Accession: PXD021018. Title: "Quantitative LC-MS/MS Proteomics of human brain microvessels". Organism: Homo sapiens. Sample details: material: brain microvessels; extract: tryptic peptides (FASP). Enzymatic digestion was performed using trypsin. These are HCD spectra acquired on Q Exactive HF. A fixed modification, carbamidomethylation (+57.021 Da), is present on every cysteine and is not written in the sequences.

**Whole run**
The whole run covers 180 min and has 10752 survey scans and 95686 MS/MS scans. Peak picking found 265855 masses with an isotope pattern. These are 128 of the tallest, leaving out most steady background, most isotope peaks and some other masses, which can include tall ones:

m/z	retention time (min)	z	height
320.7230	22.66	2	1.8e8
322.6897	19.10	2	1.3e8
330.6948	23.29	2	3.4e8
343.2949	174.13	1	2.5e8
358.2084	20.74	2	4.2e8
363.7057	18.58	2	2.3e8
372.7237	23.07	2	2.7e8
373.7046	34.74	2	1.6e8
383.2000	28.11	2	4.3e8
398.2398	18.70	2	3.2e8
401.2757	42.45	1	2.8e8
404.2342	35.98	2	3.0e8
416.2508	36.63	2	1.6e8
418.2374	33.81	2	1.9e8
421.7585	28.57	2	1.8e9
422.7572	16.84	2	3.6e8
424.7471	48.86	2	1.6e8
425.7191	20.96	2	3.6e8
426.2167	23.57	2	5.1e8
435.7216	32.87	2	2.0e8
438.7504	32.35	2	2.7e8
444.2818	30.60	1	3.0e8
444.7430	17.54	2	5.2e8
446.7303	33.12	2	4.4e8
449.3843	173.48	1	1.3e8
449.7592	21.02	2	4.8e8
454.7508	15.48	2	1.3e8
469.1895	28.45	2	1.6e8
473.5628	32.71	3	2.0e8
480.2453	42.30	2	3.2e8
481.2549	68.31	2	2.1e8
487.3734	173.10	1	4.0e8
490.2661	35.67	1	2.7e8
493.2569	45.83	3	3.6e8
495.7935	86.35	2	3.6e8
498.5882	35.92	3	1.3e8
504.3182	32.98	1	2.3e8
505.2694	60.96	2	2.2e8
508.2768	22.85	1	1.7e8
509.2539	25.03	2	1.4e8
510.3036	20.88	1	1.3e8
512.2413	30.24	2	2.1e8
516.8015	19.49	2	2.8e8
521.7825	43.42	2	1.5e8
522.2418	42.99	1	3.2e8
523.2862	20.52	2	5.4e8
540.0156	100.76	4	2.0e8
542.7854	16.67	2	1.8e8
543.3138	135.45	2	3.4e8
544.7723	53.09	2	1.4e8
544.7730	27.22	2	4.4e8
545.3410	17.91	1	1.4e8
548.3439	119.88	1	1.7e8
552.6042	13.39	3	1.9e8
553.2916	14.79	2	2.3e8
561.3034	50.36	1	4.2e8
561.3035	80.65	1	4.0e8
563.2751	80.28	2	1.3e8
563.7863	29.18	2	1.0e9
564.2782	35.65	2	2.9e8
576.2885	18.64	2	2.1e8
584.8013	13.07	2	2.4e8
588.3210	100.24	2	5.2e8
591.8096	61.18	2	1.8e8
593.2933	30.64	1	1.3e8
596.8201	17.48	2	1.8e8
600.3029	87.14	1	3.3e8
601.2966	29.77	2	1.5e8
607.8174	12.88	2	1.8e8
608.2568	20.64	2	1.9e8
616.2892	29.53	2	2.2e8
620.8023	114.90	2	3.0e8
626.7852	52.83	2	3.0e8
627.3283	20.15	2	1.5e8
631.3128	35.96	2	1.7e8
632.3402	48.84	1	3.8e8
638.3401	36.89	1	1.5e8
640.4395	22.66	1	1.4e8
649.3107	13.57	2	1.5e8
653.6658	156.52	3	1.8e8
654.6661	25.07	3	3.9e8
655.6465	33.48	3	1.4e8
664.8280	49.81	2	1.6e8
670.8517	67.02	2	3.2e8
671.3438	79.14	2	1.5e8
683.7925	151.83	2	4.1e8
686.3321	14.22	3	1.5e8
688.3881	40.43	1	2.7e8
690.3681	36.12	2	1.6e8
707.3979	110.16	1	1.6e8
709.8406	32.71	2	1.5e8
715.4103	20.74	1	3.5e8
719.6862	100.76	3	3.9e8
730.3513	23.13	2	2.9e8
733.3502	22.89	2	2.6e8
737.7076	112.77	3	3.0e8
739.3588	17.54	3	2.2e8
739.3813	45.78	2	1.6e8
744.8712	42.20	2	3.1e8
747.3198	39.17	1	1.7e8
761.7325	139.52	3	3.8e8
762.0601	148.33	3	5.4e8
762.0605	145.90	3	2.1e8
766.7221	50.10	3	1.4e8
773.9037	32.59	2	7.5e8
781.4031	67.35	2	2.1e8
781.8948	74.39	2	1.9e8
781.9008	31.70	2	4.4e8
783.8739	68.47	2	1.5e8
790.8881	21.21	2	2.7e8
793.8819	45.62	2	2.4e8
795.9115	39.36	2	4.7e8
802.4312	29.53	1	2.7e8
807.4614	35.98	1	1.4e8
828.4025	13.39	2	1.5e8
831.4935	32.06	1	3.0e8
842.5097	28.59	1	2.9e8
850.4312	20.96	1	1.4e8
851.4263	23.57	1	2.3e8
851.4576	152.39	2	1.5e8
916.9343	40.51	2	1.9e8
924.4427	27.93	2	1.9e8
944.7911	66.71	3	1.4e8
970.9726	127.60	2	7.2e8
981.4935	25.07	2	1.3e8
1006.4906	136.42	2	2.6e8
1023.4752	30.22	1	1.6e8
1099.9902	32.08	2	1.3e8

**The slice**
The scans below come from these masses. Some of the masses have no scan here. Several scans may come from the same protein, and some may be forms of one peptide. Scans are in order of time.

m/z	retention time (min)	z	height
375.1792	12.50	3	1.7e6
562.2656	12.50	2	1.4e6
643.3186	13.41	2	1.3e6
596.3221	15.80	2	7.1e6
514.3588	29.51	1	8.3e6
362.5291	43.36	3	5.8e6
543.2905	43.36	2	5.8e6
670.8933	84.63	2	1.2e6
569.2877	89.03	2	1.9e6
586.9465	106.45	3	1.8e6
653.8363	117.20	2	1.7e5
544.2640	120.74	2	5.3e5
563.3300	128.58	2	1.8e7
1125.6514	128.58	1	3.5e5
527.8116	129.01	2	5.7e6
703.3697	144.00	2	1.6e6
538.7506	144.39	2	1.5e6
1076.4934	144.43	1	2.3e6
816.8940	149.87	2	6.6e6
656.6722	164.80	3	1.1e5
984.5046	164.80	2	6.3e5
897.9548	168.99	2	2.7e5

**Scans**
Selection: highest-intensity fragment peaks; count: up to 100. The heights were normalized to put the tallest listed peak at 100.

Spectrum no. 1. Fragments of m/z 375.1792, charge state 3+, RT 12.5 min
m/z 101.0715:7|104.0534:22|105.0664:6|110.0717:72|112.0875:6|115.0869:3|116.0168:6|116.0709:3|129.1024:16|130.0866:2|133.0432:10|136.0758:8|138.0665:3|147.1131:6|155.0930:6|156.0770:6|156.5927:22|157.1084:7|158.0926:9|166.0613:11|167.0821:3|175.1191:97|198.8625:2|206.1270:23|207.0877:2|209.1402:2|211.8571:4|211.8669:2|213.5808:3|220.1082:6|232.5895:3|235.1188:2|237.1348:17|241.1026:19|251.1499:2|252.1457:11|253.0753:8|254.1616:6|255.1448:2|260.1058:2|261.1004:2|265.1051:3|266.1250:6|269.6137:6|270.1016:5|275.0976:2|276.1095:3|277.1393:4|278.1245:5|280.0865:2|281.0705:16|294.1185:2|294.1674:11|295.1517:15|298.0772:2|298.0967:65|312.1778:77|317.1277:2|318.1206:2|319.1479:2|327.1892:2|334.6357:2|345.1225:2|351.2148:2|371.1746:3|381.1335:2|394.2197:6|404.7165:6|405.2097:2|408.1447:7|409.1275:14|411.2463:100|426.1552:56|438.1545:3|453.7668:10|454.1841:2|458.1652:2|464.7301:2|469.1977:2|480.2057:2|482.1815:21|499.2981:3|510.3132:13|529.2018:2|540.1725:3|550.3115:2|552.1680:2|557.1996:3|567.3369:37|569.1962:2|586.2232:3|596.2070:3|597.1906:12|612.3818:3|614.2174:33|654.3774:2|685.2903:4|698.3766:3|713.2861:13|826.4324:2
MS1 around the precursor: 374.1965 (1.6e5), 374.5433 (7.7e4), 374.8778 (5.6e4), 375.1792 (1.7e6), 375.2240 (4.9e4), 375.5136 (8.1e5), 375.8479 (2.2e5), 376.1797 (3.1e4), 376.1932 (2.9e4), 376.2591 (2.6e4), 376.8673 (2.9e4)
Candidate sequences:
1) CHQMGVVHR, 99%
Labelled peaks: 175.1191 = y1 +R; 312.1778 = y2 +H; 156.5927 = y2++; 411.2463 = y3 +V; 206.1270 = y3++; 510.3132 = y4 +V; 567.3369 = y5 +G; 698.3766 = y6 +M; 826.4324 = y7 +Q; 298.0967 = b2 +CH; 426.1552 = b3 +Q; 213.5808 = b3++; 557.1996 = b4 +M; 614.2174 = b5 +G; 713.2861 = b6 +V; 157.1084 = y1-H2O; 158.0926 = y1-NH3; 294.1674 = y2-H2O; 295.1517 = y2-NH3; 394.2197 = y3-NH3; 550.3115 = y5-NH3; 405.2097 = y7-NH3++; 280.0865 = b2-H2O; 408.1447 = b3-H2O; 409.1275 = b3-NH3; 540.1725 = b4-NH3; 596.2070 = b5-H2O; 597.1906 = b5-NH3; 133.0432 = a1; 270.1016 = a2; 529.2018 = a4; 586.2232 = a5; 685.2903 = a6; 209.1402 = int VH-CO; 237.1348 = int VH; 260.1058 = int QM; 266.1250 = int HQ; 317.1277 = int QMG; 454.1841 = int HQMG; 101.0715 = Imm-Q; 104.0534 = Imm-M; 110.0717 = Imm-H; 112.0875 = Imm-R-NH3

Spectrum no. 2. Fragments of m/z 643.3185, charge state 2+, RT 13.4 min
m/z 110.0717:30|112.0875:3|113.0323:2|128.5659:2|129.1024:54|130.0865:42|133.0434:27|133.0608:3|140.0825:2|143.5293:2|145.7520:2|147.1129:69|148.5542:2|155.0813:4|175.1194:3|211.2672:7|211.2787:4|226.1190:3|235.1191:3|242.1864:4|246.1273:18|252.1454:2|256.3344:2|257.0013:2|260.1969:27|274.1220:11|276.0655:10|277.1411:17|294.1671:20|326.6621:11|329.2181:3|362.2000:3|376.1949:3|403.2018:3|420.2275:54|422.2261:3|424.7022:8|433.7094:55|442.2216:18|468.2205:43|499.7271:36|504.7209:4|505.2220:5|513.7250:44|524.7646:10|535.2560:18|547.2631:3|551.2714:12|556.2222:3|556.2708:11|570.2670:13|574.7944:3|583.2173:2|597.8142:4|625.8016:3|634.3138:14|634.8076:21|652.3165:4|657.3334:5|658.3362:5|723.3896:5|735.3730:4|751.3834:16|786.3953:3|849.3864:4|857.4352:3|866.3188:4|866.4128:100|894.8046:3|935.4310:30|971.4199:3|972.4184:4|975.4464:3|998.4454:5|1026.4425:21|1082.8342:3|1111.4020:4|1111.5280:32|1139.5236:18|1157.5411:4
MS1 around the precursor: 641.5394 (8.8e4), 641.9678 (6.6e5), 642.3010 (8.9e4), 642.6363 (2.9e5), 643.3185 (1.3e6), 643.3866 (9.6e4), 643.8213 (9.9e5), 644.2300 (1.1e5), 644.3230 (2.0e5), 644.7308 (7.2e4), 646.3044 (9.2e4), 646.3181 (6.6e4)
Candidate sequences:
1) HRQETVDCLK, 99%
Labelled peaks: 147.1129 = y1 +K; 260.1969 = y2 +L; 420.2275 = y3 +C; 535.2560 = y4 +D; 735.3730 = y6 +TV; 574.7944 = y9++ +RQE; 294.1671 = b2 +HR; 422.2261 = b3 +Q; 551.2714 = b4 +E; 652.3165 = b5 +T; 326.6621 = b5++; 751.3834 = b6 +V; 376.1949 = b6++; 866.4128 = b7 +D; 433.7094 = b7++; 1026.4425 = b8 +C; 513.7250 = b8++; 1139.5236 = b9 +L; 570.2670 = b9++; 129.1024 = y1-H2O; 130.0865 = y1-NH3; 242.1864 = y2-H2O; 403.2018 = y3-NH3; 975.4464 = y8-NH3; 277.1411 = b2-NH3; 849.3864 = b7-NH3; 424.7022 = b7-H2O++; 504.7209 = b8-H2O++; 723.3896 = a6; 998.4454 = a8; 1111.5280 = a9; 634.8076 = p-NH3++; 246.1273 = int CL-CO; 274.1220 = int CL; 276.0655 = int DC; 110.0717 = Imm-H; 112.0875 = Imm-R-NH3; 133.0434 = Imm-C(cam)

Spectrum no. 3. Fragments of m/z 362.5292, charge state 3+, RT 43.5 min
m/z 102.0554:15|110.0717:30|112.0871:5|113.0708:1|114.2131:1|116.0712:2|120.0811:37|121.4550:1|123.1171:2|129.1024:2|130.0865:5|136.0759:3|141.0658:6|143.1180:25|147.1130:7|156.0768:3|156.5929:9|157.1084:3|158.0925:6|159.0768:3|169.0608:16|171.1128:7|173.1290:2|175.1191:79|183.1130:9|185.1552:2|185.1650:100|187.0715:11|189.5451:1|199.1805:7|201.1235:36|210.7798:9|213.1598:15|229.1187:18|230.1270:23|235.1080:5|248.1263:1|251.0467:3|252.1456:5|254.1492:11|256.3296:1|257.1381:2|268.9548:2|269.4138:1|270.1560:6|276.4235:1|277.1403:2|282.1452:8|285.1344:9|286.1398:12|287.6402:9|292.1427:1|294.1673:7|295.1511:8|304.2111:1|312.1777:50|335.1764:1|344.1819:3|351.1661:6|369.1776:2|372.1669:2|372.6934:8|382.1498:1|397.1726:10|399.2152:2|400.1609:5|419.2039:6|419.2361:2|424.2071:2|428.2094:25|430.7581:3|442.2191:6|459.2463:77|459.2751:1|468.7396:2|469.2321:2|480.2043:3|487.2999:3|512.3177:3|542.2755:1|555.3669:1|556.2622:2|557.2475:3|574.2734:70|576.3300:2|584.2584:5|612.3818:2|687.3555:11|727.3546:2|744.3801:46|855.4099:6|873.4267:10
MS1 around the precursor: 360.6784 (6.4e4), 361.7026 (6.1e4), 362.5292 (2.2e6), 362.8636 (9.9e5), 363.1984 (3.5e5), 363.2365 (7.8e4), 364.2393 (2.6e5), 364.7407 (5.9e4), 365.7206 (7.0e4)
Candidate sequences:
1) LVEGLDFHR, 99%
Labelled peaks: 175.1191 = y1 +R; 312.1777 = y2 +H; 156.5929 = y2++; 459.2463 = y3 +F; 230.1270 = y3++; 574.2734 = y4 +D; 287.6402 = y4++; 687.3555 = y5 +L; 344.1819 = y5++; 744.3801 = y6 +G; 372.6934 = y6++; 873.4267 = y7 +E; 213.1598 = b2 +LV; 157.1084 = y1-H2O; 158.0925 = y1-NH3; 294.1673 = y2-H2O; 295.1511 = y2-NH3; 442.2191 = y3-NH3; 556.2622 = y4-H2O; 557.2475 = y4-NH3; 335.1764 = y5-H2O++; 727.3546 = y6-NH3; 855.4099 = y7-H2O; 428.2094 = y7-H2O++; 185.1650 = a2; 143.1180 = int GL-CO; 159.0768 = int EG-CO; 169.0608 = int EG-H2O; 171.1128 = int GL; 187.0715 = int EG; 201.1235 = int VE-CO; 229.1187 = int VE; 257.1381 = int FH-CO; 285.1344 = int FH; 286.1398 = int VEG; 400.1609 = int DFH; 102.0554 = Imm-E; 110.0717 = Imm-H; 112.0871 = Imm-R-NH3; 120.0811 = Imm-F

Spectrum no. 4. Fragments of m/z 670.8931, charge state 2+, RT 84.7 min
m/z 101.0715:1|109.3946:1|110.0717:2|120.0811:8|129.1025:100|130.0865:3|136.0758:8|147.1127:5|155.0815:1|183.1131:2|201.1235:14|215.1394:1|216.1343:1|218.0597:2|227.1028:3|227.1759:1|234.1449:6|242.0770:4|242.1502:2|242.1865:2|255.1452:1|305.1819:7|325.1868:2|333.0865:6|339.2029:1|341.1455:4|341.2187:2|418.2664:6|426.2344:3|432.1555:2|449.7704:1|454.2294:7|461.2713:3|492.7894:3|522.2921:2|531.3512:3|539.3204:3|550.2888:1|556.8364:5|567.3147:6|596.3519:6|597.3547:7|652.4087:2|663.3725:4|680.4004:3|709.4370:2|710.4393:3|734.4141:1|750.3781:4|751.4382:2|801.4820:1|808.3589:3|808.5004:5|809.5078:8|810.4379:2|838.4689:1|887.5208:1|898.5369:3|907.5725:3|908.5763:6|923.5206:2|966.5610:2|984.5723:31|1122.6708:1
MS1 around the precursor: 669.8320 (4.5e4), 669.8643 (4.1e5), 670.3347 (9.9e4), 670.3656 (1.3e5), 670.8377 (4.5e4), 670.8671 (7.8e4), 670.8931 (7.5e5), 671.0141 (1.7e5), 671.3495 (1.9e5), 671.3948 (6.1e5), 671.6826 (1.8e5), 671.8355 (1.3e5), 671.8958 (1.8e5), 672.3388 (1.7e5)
Candidate sequences:
1) DLKPENLLLASK, 99%
Labelled peaks: 147.1127 = y1 +K; 234.1449 = y2 +S; 305.1819 = y3 +A; 418.2664 = y4 +L; 531.3512 = y5 +L; 887.5208 = y8 +ENL; 984.5723 = y9 +P; 492.7894 = y9++; 556.8364 = y10++ +K; 810.4379 = b7; 923.5206 = b8 +L; 129.1025 = y1-H2O; 130.0865 = y1-NH3; 216.1343 = y2-H2O; 966.5610 = y9-H2O; 339.2029 = b3-H2O; 201.1235 = a2; 341.1455 = int PEN; 341.2187 = int NLL; 454.2294 = int PENL; 567.3147 = int PENLL; 680.4004 = int PENLLL

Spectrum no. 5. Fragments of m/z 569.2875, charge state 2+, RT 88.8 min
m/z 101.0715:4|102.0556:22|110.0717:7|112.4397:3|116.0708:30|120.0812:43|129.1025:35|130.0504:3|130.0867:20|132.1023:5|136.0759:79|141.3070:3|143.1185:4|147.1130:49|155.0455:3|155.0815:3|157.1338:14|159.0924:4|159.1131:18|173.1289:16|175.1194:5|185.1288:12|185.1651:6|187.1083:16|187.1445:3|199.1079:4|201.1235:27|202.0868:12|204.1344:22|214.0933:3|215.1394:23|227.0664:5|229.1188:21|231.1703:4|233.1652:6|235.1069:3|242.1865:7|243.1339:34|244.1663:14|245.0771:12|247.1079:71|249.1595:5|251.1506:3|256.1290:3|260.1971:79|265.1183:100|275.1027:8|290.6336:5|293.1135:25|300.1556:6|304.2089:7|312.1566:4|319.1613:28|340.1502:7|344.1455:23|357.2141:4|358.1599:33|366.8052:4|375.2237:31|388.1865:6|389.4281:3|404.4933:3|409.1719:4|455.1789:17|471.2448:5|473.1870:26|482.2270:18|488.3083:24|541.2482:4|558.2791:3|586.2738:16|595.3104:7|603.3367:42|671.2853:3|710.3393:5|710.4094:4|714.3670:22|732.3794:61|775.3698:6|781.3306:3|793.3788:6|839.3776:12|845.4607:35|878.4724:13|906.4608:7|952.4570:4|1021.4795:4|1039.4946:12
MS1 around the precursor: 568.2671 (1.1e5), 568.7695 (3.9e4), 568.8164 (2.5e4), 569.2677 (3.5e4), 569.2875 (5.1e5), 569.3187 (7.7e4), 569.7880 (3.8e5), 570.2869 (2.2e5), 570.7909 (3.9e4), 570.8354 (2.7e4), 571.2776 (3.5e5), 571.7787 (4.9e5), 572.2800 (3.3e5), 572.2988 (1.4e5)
Candidate sequences:
1) EYLEDIDLK, 99%
Labelled peaks: 147.1130 = y1 +K; 260.1971 = y2 +L; 375.2237 = y3 +D; 488.3083 = y4 +I; 603.3367 = y5 +D; 732.3794 = y6 +E; 845.4607 = y7 +L; 293.1135 = b2 +EY; 129.1025 = y1-H2O; 130.0867 = y1-NH3; 242.1865 = y2-H2O; 357.2141 = y3-H2O; 714.3670 = y6-H2O; 275.1027 = b2-H2O; 388.1865 = b3-H2O; 102.0556 = a1; 265.1183 = a2; 201.1235 = int DI-CO; 215.1394 = int LE-CO; 227.0664 = int ED-H2O; 229.1188 = int DI; 243.1339 = int LE; 245.0771 = int ED; 340.1502 = int LED-H2O; 344.1455 = int DID; 358.1599 = int LED; 471.2448 = int LEDI; 473.1870 = int EDID; 136.0759 = Imm-Y

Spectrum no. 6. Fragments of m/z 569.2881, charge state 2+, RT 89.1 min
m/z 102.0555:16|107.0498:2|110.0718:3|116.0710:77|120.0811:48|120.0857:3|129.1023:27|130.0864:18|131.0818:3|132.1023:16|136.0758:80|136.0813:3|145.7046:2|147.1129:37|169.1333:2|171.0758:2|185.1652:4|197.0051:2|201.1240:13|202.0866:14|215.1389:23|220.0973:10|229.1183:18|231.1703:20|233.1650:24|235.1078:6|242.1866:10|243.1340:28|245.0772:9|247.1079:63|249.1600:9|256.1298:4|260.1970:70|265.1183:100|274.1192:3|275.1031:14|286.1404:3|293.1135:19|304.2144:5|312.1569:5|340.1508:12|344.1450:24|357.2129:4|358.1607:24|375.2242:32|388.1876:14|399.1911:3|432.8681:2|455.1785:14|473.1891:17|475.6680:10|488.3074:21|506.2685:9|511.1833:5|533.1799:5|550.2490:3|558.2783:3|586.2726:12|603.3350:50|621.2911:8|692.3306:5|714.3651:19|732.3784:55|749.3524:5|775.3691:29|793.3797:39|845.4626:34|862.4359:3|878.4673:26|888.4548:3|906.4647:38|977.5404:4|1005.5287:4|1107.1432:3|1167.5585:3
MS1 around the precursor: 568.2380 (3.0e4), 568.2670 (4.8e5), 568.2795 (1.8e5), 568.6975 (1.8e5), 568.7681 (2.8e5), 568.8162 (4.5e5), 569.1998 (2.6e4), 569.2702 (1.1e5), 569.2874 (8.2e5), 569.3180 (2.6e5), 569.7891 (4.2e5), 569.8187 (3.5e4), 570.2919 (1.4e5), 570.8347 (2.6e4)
Same precursor as scan 5 and at about the same time. Shared peaks include scan 5's b2, y1, y2, y3, y4, y5, y6 and y7.
Candidate sequences:
1) EYLEDIDLK, 99%
Labelled peaks: 147.1129 = y1 +K; 260.1970 = y2 +L; 375.2242 = y3 +D; 488.3074 = y4 +I; 603.3350 = y5 +D; 732.3784 = y6 +E; 845.4626 = y7 +L; 293.1135 = b2 +EY; 129.1023 = y1-H2O; 130.0864 = y1-NH3; 242.1866 = y2-H2O; 357.2129 = y3-H2O; 714.3651 = y6-H2O; 275.1031 = b2-H2O; 388.1876 = b3-H2O; 102.0555 = a1; 265.1183 = a2; 201.1240 = int DI-CO; 215.1389 = int LE-CO; 229.1183 = int DI; 243.1340 = int LE; 245.0772 = int ED; 340.1508 = int LED-H2O; 344.1450 = int DID; 358.1607 = int LED; 473.1891 = int EDID; 136.0758 = Imm-Y

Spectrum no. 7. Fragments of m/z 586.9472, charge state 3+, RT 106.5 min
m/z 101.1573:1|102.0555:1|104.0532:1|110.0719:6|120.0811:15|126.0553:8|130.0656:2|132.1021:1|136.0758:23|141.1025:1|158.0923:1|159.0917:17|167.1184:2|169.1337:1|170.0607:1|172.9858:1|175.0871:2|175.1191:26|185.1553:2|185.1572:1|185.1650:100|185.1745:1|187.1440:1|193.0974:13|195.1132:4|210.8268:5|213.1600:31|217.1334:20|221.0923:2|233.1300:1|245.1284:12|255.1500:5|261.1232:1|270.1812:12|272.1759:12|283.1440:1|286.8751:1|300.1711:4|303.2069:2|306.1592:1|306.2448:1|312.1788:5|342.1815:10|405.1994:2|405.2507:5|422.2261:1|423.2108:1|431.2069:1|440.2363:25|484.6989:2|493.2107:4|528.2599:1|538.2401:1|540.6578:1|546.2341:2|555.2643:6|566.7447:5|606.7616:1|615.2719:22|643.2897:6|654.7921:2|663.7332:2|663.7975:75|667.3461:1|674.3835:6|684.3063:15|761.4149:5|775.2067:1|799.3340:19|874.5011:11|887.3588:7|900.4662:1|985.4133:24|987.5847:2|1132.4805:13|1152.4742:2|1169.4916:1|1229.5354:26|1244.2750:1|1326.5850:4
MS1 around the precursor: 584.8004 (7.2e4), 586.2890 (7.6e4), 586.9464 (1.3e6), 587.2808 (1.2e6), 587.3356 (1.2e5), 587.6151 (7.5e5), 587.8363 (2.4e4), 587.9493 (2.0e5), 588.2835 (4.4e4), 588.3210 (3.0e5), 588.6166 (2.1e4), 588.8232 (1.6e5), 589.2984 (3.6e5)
Candidate sequences:
1) LVGYPPFWDEDQHR, 99%
Labelled peaks: 175.1191 = y1 +R; 312.1788 = y2 +H; 440.2363 = y3 +Q; 555.2643 = y4 +D; 684.3063 = y5 +E; 799.3340 = y6 +D; 985.4133 = y7 +W; 493.2107 = y7++; 1132.4805 = y8 +F; 566.7447 = y8++; 1229.5354 = y9 +P; 615.2719 = y9++; 1326.5850 = y10 +P; 663.7975 = y10++; 213.1600 = b2 +LV; 270.1812 = b3 +G; 158.0923 = y1-NH3; 422.2261 = y3-H2O; 423.2108 = y3-NH3; 538.2401 = y4-NH3; 484.6989 = y7-NH3++; 606.7616 = y9-NH3++; 654.7921 = y10-H2O++; 185.1650 = a2; 167.1184 = int PP-CO; 193.0974 = int GY-CO; 195.1132 = int PP; 217.1334 = int PF-CO; 221.0923 = int GY; 233.1300 = int YP-CO; 245.1284 = int PF; 261.1232 = int YP; 342.1815 = int PPF; 431.2069 = int PFW; 528.2599 = int PPFW; 546.2341 = int PFWD; 643.2897 = int PPFWD; 102.0555 = Imm-E; 110.0719 = Imm-H; 120.0811 = Imm-F; 136.0758 = Imm-Y; 159.0917 = Imm-W

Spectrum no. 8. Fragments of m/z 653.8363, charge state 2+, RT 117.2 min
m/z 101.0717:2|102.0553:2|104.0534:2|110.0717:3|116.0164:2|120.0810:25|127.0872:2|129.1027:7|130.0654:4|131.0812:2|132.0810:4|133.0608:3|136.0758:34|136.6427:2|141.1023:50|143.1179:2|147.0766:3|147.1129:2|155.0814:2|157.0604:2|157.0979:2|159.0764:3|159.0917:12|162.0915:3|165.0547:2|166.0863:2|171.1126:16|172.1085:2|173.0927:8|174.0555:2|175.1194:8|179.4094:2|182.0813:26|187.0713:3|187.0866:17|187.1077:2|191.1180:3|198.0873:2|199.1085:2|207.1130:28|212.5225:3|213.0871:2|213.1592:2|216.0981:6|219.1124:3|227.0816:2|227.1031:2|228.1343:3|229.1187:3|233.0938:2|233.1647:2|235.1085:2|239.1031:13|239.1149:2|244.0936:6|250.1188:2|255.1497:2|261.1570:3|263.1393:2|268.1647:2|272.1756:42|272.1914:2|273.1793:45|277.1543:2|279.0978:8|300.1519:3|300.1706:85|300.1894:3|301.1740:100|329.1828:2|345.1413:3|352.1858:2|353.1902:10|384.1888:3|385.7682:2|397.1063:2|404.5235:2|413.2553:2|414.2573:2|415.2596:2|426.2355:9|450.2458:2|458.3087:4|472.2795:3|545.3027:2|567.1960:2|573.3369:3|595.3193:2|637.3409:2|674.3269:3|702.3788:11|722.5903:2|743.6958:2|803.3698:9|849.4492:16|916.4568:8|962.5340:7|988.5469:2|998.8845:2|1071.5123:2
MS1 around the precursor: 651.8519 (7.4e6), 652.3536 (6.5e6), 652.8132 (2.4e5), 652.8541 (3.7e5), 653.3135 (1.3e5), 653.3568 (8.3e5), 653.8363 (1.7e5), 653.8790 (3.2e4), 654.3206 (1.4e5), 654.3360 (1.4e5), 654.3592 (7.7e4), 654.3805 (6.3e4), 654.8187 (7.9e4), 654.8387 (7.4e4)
Candidate sequences:
1) TGGELFEDIVAR, 90%
Labelled peaks: 175.1194 = y1 +R; 458.3087 = y4 +IVA; 573.3369 = y5 +D; 702.3788 = y6 +E; 849.4492 = y7 +F; 962.5340 = y8 +L; 159.0764 = b2 +TG; 216.0981 = b3 +G; 345.1413 = b4 +E; 198.0873 = b3-H2O; 131.0812 = a2; 102.0553 = Imm-E; 120.0810 = Imm-F

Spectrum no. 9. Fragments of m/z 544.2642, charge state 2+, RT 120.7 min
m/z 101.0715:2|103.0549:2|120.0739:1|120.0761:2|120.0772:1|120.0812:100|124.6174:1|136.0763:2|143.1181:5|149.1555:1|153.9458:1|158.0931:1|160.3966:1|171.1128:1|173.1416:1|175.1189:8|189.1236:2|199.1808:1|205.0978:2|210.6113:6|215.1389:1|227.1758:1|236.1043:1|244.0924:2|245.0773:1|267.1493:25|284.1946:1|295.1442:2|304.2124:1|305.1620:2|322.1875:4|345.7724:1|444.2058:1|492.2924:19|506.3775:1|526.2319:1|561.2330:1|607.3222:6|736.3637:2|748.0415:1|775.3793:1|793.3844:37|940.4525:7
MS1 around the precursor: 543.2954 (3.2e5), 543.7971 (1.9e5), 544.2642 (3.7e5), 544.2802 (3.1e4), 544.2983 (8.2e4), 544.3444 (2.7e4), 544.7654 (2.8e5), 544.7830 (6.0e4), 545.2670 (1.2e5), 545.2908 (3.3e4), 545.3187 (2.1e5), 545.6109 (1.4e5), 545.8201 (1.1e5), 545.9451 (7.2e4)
Candidate sequences:
1) FFGEDGIFR, 99%
Labelled peaks: 175.1189 = y1 +R; 322.1875 = y2 +F; 492.2924 = y4 +GI; 607.3222 = y5 +D; 736.3637 = y6 +E; 793.3844 = y7 +G; 940.4525 = y8 +F; 295.1442 = b2 +FF; 158.0931 = y1-NH3; 305.1620 = y2-NH3; 775.3793 = y7-H2O; 267.1493 = a2; 143.1181 = int GI-CO; 171.1128 = int GI; 205.0978 = int FG; 245.0773 = int ED; 120.0812 = Imm-F

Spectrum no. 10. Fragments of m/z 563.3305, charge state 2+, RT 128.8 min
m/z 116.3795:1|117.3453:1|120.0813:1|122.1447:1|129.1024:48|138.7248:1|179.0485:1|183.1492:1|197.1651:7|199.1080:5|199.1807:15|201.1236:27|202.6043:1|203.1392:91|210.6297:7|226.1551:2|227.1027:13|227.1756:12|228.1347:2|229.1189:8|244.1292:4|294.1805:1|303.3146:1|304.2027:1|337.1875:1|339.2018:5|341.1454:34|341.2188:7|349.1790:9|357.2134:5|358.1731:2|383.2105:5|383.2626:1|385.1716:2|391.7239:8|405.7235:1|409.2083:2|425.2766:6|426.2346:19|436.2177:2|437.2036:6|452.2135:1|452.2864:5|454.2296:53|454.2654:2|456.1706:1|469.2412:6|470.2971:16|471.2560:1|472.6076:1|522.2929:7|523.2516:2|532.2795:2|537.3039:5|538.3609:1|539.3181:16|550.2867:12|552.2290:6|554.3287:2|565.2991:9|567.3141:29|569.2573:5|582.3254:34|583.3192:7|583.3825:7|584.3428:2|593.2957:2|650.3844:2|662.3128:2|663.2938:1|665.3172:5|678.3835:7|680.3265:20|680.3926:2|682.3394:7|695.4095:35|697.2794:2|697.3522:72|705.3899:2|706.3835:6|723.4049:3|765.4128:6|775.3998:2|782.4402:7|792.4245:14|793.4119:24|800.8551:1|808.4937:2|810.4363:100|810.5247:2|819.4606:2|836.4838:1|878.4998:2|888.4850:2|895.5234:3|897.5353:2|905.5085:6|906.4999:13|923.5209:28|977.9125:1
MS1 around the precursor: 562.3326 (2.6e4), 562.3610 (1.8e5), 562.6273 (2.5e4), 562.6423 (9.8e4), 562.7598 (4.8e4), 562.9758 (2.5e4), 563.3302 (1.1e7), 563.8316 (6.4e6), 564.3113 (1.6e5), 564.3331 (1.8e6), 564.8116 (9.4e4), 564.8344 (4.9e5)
Relative to scan 4, this peptide measures about 215.13 Da lighter. The peaks in common include scan 4's b7 and b8. Shifted by that mass: that scan's y4 to 203.1392 (y2 here).
Candidate sequences:
1) DLKPENLLLA, 99%
Labelled peaks: 203.1392 = y2 +LA; 897.5353 = y8; 229.1189 = b2 +DL; 357.2134 = b3 +K; 454.2654 = b4 +P; 697.3522 = b6 +EN; 349.1790 = b6++; 810.4363 = b7 +L; 405.7235 = b7++; 923.5209 = b8 +L; 339.2018 = b3-H2O; 565.2991 = b5-H2O; 680.3265 = b6-NH3; 792.4245 = b7-H2O; 793.4119 = b7-NH3; 905.5085 = b8-H2O; 906.4999 = b8-NH3; 201.1236 = a2; 782.4402 = a7; 895.5234 = a8; 554.3287 = p-H2O++; 199.1080 = int PE-CO; 199.1807 = int LL-CO; 226.1551 = int KP; 227.1027 = int PE; 227.1756 = int LL; 228.1347 = int NL; 341.1454 = int PEN; 341.2188 = int NLL; 454.2296 = int PENL; 469.2412 = int KPEN; 567.3141 = int PENLL

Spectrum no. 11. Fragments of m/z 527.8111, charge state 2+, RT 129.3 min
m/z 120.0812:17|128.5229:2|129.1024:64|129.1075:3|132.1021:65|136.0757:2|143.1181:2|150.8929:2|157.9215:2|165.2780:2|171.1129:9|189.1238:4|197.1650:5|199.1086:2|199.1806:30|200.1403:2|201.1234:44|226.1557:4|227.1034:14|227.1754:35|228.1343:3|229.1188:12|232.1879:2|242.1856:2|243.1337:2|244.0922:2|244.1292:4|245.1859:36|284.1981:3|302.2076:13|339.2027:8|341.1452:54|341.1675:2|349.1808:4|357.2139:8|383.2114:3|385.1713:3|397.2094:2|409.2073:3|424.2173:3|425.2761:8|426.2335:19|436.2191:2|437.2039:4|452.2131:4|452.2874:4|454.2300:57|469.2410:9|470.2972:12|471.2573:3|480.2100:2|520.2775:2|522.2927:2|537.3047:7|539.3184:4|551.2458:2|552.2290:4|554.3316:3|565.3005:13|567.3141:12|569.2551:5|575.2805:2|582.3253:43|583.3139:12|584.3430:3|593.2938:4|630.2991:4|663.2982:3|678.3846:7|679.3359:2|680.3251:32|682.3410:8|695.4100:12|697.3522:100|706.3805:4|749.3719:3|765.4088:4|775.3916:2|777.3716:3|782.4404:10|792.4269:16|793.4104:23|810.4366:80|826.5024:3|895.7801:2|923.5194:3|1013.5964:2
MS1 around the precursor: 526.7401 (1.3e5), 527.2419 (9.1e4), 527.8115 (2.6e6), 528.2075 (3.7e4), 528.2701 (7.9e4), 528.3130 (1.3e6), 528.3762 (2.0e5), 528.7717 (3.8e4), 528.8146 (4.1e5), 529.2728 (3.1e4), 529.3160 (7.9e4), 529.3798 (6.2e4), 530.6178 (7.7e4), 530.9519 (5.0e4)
Relative to scan 10, this peptide measures about 71.04 Da lighter. Recurring here: scan 10's b2, b3, b6, b6++, b7 and b8. Shifted by that mass: scan 10's y2 to 132.1021 (y1 here), y8 to 826.5024 (y7 here).
Candidate sequences:
1) DLKPENLLL, 70%
2) DLKPENLLI, 15%
3) other, 15%
The sequence fits with Ile and with Leu.
Labelled peaks (best match): 132.1021 = y1 +L; 245.1859 = y2 +L; 826.5024 = y7; 470.2972 = y8++ +L; 229.1188 = b2 +DL; 357.2139 = b3 +K; 583.3139 = b5 +PE; 697.3522 = b6 +N; 349.1808 = b6++; 810.4366 = b7 +L; 923.5194 = b8 +L; 227.1754 = y2-H2O; 339.2027 = b3-H2O; 565.3005 = b5-H2O; 679.3359 = b6-H2O; 680.3251 = b6-NH3; 792.4269 = b7-H2O; 793.4104 = b7-NH3; 397.2094 = b7-NH3++; 201.1234 = a2; 782.4404 = a7; 199.1086 = int PE-CO; 200.1403 = int NL-CO; 226.1557 = int KP; 227.1034 = int PE; 228.1343 = int NL; 242.1856 = int LK; 244.0922 = int EN; 341.1452 = int PEN; 454.2300 = int PENL; 469.2410 = int KPEN; 567.3141 = int PENLL

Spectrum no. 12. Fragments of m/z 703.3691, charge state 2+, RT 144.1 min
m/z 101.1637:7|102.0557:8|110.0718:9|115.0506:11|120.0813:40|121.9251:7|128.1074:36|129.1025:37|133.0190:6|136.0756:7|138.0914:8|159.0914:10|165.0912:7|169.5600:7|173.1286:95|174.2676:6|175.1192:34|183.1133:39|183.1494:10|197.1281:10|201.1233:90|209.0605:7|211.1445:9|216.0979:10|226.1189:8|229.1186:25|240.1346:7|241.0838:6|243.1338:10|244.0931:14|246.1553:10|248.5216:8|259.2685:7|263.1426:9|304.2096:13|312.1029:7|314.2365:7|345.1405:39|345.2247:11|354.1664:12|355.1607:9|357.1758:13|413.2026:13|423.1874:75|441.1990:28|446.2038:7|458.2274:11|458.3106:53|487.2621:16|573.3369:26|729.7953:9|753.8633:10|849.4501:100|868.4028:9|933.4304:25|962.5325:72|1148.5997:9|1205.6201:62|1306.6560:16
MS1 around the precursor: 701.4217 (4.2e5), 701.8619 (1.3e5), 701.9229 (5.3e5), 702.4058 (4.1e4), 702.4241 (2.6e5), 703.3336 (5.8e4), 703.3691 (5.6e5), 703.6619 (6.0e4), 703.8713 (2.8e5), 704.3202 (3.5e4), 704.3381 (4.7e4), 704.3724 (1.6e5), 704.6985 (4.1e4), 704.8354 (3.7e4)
Against scan 8, this peptide measures about 99.07 Da heavier. Shared peaks include scan 8's y1, y4, y5, y7 and y8.
Candidate sequences:
1) VTGGELFEDIVAR, 99%
Labelled peaks: 175.1192 = y1 +R; 246.1553 = y2 +A; 345.2247 = y3 +V; 458.3106 = y4 +I; 573.3369 = y5 +D; 849.4501 = y7 +FE; 962.5325 = y8 +L; 1148.5997 = y10 +GE; 1205.6201 = y11 +G; 1306.6560 = y12 +T; 201.1233 = b2 +VT; 183.1133 = b2-H2O; 240.1346 = b3-H2O; 173.1286 = a2; 115.0506 = int GG; 216.0979 = int TGG; 229.1186 = int DI; 243.1338 = int EL; 244.0931 = int GGE; 345.1405 = int TGGE; 357.1758 = int GGEL; 102.0557 = Imm-E; 120.0813 = Imm-F

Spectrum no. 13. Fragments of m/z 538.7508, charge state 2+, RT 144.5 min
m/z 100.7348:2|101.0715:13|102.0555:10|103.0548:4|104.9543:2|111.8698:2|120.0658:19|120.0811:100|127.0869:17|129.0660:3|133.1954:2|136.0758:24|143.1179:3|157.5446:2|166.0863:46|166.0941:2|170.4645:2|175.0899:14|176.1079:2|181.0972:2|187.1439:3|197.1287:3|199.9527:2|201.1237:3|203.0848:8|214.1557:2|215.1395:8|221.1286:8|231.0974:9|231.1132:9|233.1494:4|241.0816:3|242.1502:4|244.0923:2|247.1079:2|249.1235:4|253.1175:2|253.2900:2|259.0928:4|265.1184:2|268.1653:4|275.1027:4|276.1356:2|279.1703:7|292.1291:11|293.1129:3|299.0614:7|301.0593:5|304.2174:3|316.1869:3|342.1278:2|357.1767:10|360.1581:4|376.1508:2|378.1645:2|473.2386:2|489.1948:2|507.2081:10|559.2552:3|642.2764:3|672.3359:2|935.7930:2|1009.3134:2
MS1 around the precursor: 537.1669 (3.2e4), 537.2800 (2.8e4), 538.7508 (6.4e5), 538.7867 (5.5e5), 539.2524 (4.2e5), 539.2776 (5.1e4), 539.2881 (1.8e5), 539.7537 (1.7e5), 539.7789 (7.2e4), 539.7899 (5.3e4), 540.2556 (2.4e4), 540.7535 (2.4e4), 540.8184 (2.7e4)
Candidate sequences:
1) FTEEYQLF, 95%
Labelled peaks: 166.0863 = y1 +F; 279.1703 = y2 +L; 249.1235 = b2 +FT; 378.1645 = b3 +E; 507.2081 = b4 +E; 231.1132 = b2-H2O; 360.1581 = b3-H2O; 489.1948 = b4-H2O; 221.1286 = a2; 214.1557 = int QL-CO; 231.0974 = int TE; 241.0816 = int EE-H2O; 242.1502 = int QL; 259.0928 = int EE; 265.1184 = int EY-CO; 275.1027 = int EY-H2O; 292.1291 = int YQ; 293.1129 = int EY; 101.0715 = Imm-Q; 102.0555 = Imm-E; 120.0811 = Imm-F; 136.0758 = Imm-Y

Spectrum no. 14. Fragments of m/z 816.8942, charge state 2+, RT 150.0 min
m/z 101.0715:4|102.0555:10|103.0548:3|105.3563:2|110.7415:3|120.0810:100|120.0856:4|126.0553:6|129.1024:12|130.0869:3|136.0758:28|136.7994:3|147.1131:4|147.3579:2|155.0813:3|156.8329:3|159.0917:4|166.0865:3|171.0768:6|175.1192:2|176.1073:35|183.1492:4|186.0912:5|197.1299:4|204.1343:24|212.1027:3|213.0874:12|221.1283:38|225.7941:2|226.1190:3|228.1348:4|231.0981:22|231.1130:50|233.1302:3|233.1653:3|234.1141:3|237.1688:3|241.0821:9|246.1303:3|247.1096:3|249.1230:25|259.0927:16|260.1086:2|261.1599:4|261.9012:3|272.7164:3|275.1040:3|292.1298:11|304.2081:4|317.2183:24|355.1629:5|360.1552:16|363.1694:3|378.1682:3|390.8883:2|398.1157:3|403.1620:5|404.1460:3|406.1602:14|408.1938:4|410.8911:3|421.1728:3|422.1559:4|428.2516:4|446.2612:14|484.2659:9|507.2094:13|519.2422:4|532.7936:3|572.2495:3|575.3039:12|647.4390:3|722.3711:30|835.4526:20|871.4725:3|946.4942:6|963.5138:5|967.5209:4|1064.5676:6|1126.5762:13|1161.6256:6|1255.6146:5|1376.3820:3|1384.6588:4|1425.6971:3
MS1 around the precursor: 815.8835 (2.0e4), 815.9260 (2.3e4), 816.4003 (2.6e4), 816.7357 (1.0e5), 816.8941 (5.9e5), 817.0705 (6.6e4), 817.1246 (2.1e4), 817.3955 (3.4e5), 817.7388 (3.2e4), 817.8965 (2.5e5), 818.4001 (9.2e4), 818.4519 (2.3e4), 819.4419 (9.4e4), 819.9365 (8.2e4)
Relative to scan 13, this peptide measures about 556.29 Da heavier. The peaks in common include that scan's b2, b3 and b4. Moved by the same mass: that scan's y1 to 722.3711 (y6 here), y2 to 835.4526 (y7 here).
Candidate sequences:
1) FTEEYQLFEELGK, 99%
Labelled peaks: 147.1131 = y1 +K; 204.1343 = y2 +G; 317.2183 = y3 +L; 446.2612 = y4 +E; 575.3039 = y5 +E; 722.3711 = y6 +F; 835.4526 = y7 +L; 963.5138 = y8 +Q; 1126.5762 = y9 +Y; 1255.6146 = y10 +E; 1384.6588 = y11 +E; 249.1230 = b2 +FT; 378.1682 = b3 +E; 507.2094 = b4 +E; 129.1024 = y1-H2O; 130.0869 = y1-NH3; 428.2516 = y4-H2O; 946.4942 = y8-NH3; 231.1130 = b2-H2O; 360.1552 = b3-H2O; 221.1283 = a2; 213.0874 = int TE-H2O; 231.0981 = int TE; 233.1653 = int LF-CO; 241.0821 = int EE-H2O; 259.0927 = int EE; 261.1599 = int LF; 292.1298 = int YQ; 403.1620 = int EYQ-H2O; 404.1460 = int EEY-H2O; 406.1602 = int FEE; 421.1728 = int EYQ; 422.1559 = int EEY; 519.2422 = int LFEE; 101.0715 = Imm-Q; 102.0555 = Imm-E; 120.0810 = Imm-F; 136.0758 = Imm-Y

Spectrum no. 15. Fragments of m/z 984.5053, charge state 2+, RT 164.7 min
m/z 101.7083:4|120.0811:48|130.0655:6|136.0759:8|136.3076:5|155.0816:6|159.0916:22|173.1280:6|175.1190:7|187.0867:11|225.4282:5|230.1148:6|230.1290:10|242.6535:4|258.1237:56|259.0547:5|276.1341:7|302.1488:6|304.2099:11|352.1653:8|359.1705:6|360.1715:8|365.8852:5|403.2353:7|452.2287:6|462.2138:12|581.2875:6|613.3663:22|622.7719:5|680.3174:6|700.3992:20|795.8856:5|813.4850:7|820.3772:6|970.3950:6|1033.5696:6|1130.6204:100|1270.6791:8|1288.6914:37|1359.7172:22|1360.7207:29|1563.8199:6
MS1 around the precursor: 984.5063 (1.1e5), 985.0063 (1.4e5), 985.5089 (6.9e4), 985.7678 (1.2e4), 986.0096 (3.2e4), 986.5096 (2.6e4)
Candidate sequences:
1) AWFGFAGTPGYLSPEVLR, 99%
Labelled peaks: 175.1190 = y1 +R; 613.3663 = y5; 700.3992 = y6 +S; 813.4850 = y7 +L; 1033.5696 = y9 +GY; 1130.6204 = y10 +P; 1288.6914 = y12 +GT; 1359.7172 = y13 +A; 1563.8199 = y15 +GF; 258.1237 = b2 +AW; 462.2138 = b4 +FG; 680.3174 = b6 +FA; 1270.6791 = y12-H2O; 820.3772 = b8-H2O; 230.1290 = a2; 155.0816 = int PG; 230.1148 = int AGT; 276.1341 = int GFA; 352.1653 = int FGF; 120.0811 = Imm-F; 136.0759 = Imm-Y; 159.0916 = Imm-W; 1360.7207 = y13 iso1

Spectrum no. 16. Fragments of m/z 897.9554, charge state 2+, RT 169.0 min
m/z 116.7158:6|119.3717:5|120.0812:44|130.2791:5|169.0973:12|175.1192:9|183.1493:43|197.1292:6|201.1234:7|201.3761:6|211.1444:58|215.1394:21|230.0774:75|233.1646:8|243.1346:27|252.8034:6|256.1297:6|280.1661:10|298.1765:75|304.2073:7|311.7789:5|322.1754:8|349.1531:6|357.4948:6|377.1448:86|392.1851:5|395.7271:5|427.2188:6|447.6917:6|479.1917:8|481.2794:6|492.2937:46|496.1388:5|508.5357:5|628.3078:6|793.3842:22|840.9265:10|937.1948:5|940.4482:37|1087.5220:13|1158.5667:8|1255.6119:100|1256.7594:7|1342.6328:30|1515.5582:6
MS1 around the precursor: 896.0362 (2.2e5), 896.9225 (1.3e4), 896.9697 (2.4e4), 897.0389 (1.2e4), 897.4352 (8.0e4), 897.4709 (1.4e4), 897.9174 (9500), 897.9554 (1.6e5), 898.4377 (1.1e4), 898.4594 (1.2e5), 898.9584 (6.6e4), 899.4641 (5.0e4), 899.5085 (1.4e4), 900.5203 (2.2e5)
Relative to scan 9, this peptide measures about 707.38 Da heavier. Shared peaks include that scan's y1, y4, y7 and y8.
Candidate sequences:
1) ELPLSPAFFGEDGIFR, 99%
Labelled peaks: 175.1192 = y1 +R; 492.2937 = y4 +GIF; 793.3842 = y7 +GED; 940.4482 = y8 +F; 1087.5220 = y9 +F; 1158.5667 = y10 +A; 1255.6119 = y11 +P; 628.3078 = y11++; 1342.6328 = y12 +S; 243.1346 = b2 +EL; 322.1754 = b3-H2O; 215.1394 = a2; 169.0973 = int PA; 183.1493 = int LP-CO; 201.1234 = int LS; 211.1444 = int LP; 256.1297 = int SPA; 280.1661 = int PLS-H2O; 298.1765 = int PLS; 120.0812 = Imm-F

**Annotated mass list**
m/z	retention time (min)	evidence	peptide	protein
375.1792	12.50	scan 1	CHQMGVVHR	CAMK2A (or a close relative)
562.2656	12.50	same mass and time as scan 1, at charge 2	CHQMGVVHR	CAMK2A (or a close relative)
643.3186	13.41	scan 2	HRQETVDCLK	CAMK2A (or a close relative)
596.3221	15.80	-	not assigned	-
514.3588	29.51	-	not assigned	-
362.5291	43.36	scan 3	LVEGLDFHR	CAMK2A
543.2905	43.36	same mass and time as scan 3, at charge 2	LVEGLDFHR	CAMK2A
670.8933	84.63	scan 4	DLKPENLLLASK	CAMK2A (or a close relative)
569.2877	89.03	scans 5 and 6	EYLEDIDLK	PRXL2A
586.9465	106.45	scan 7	LVGYPPFWDEDQHR	CAMK2A (or a close relative)
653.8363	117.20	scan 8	TGGELFEDIVAR	CAMK2A (or a close relative)
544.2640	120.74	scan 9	FFGEDGIFR	PBXIP1
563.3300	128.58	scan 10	DLKPENLLLA	CAMK2A (or a close relative)
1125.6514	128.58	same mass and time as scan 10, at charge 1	DLKPENLLLA	CAMK2A (or a close relative)
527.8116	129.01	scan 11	DLKPENLLL (I or L uncertain)	CAMK2A (or a close relative)
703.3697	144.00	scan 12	VTGGELFEDIVAR	CAMK2A (or a close relative)
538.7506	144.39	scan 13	FTEEYQLF	CAMK2A
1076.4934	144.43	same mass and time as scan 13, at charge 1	FTEEYQLF	CAMK2A
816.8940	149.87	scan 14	FTEEYQLFEELGK	CAMK2A
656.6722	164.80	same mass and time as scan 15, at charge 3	AWFGFAGTPGYLSPEVLR	CAMK2A (or a close relative)
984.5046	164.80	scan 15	AWFGFAGTPGYLSPEVLR	CAMK2A (or a close relative)
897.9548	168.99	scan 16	ELPLSPAFFGEDGIFR	PBXIP1

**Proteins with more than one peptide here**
- Scans 1, 2, 3, 4, 7, 8, 10, 11, 12, 13, 14 and 15: 12 peptides of Calcium/calmodulin-dependent protein kinase type II subunit alpha (CAMK2A, Q9UQM7). These scans cover residues 9-21, 92-104, 126-146, 169-186, 207-220, 282-291 and 388-396 of its 478 residues. 9 of the peptides could also come from a close relative.
- Scans 9 and 16: 2 peptides of Pre-B-cell leukemia transcription factor-interacting protein 1 (PBXIP1, Q96AQ6). These scans cover residues 635-650 of its 731 residues.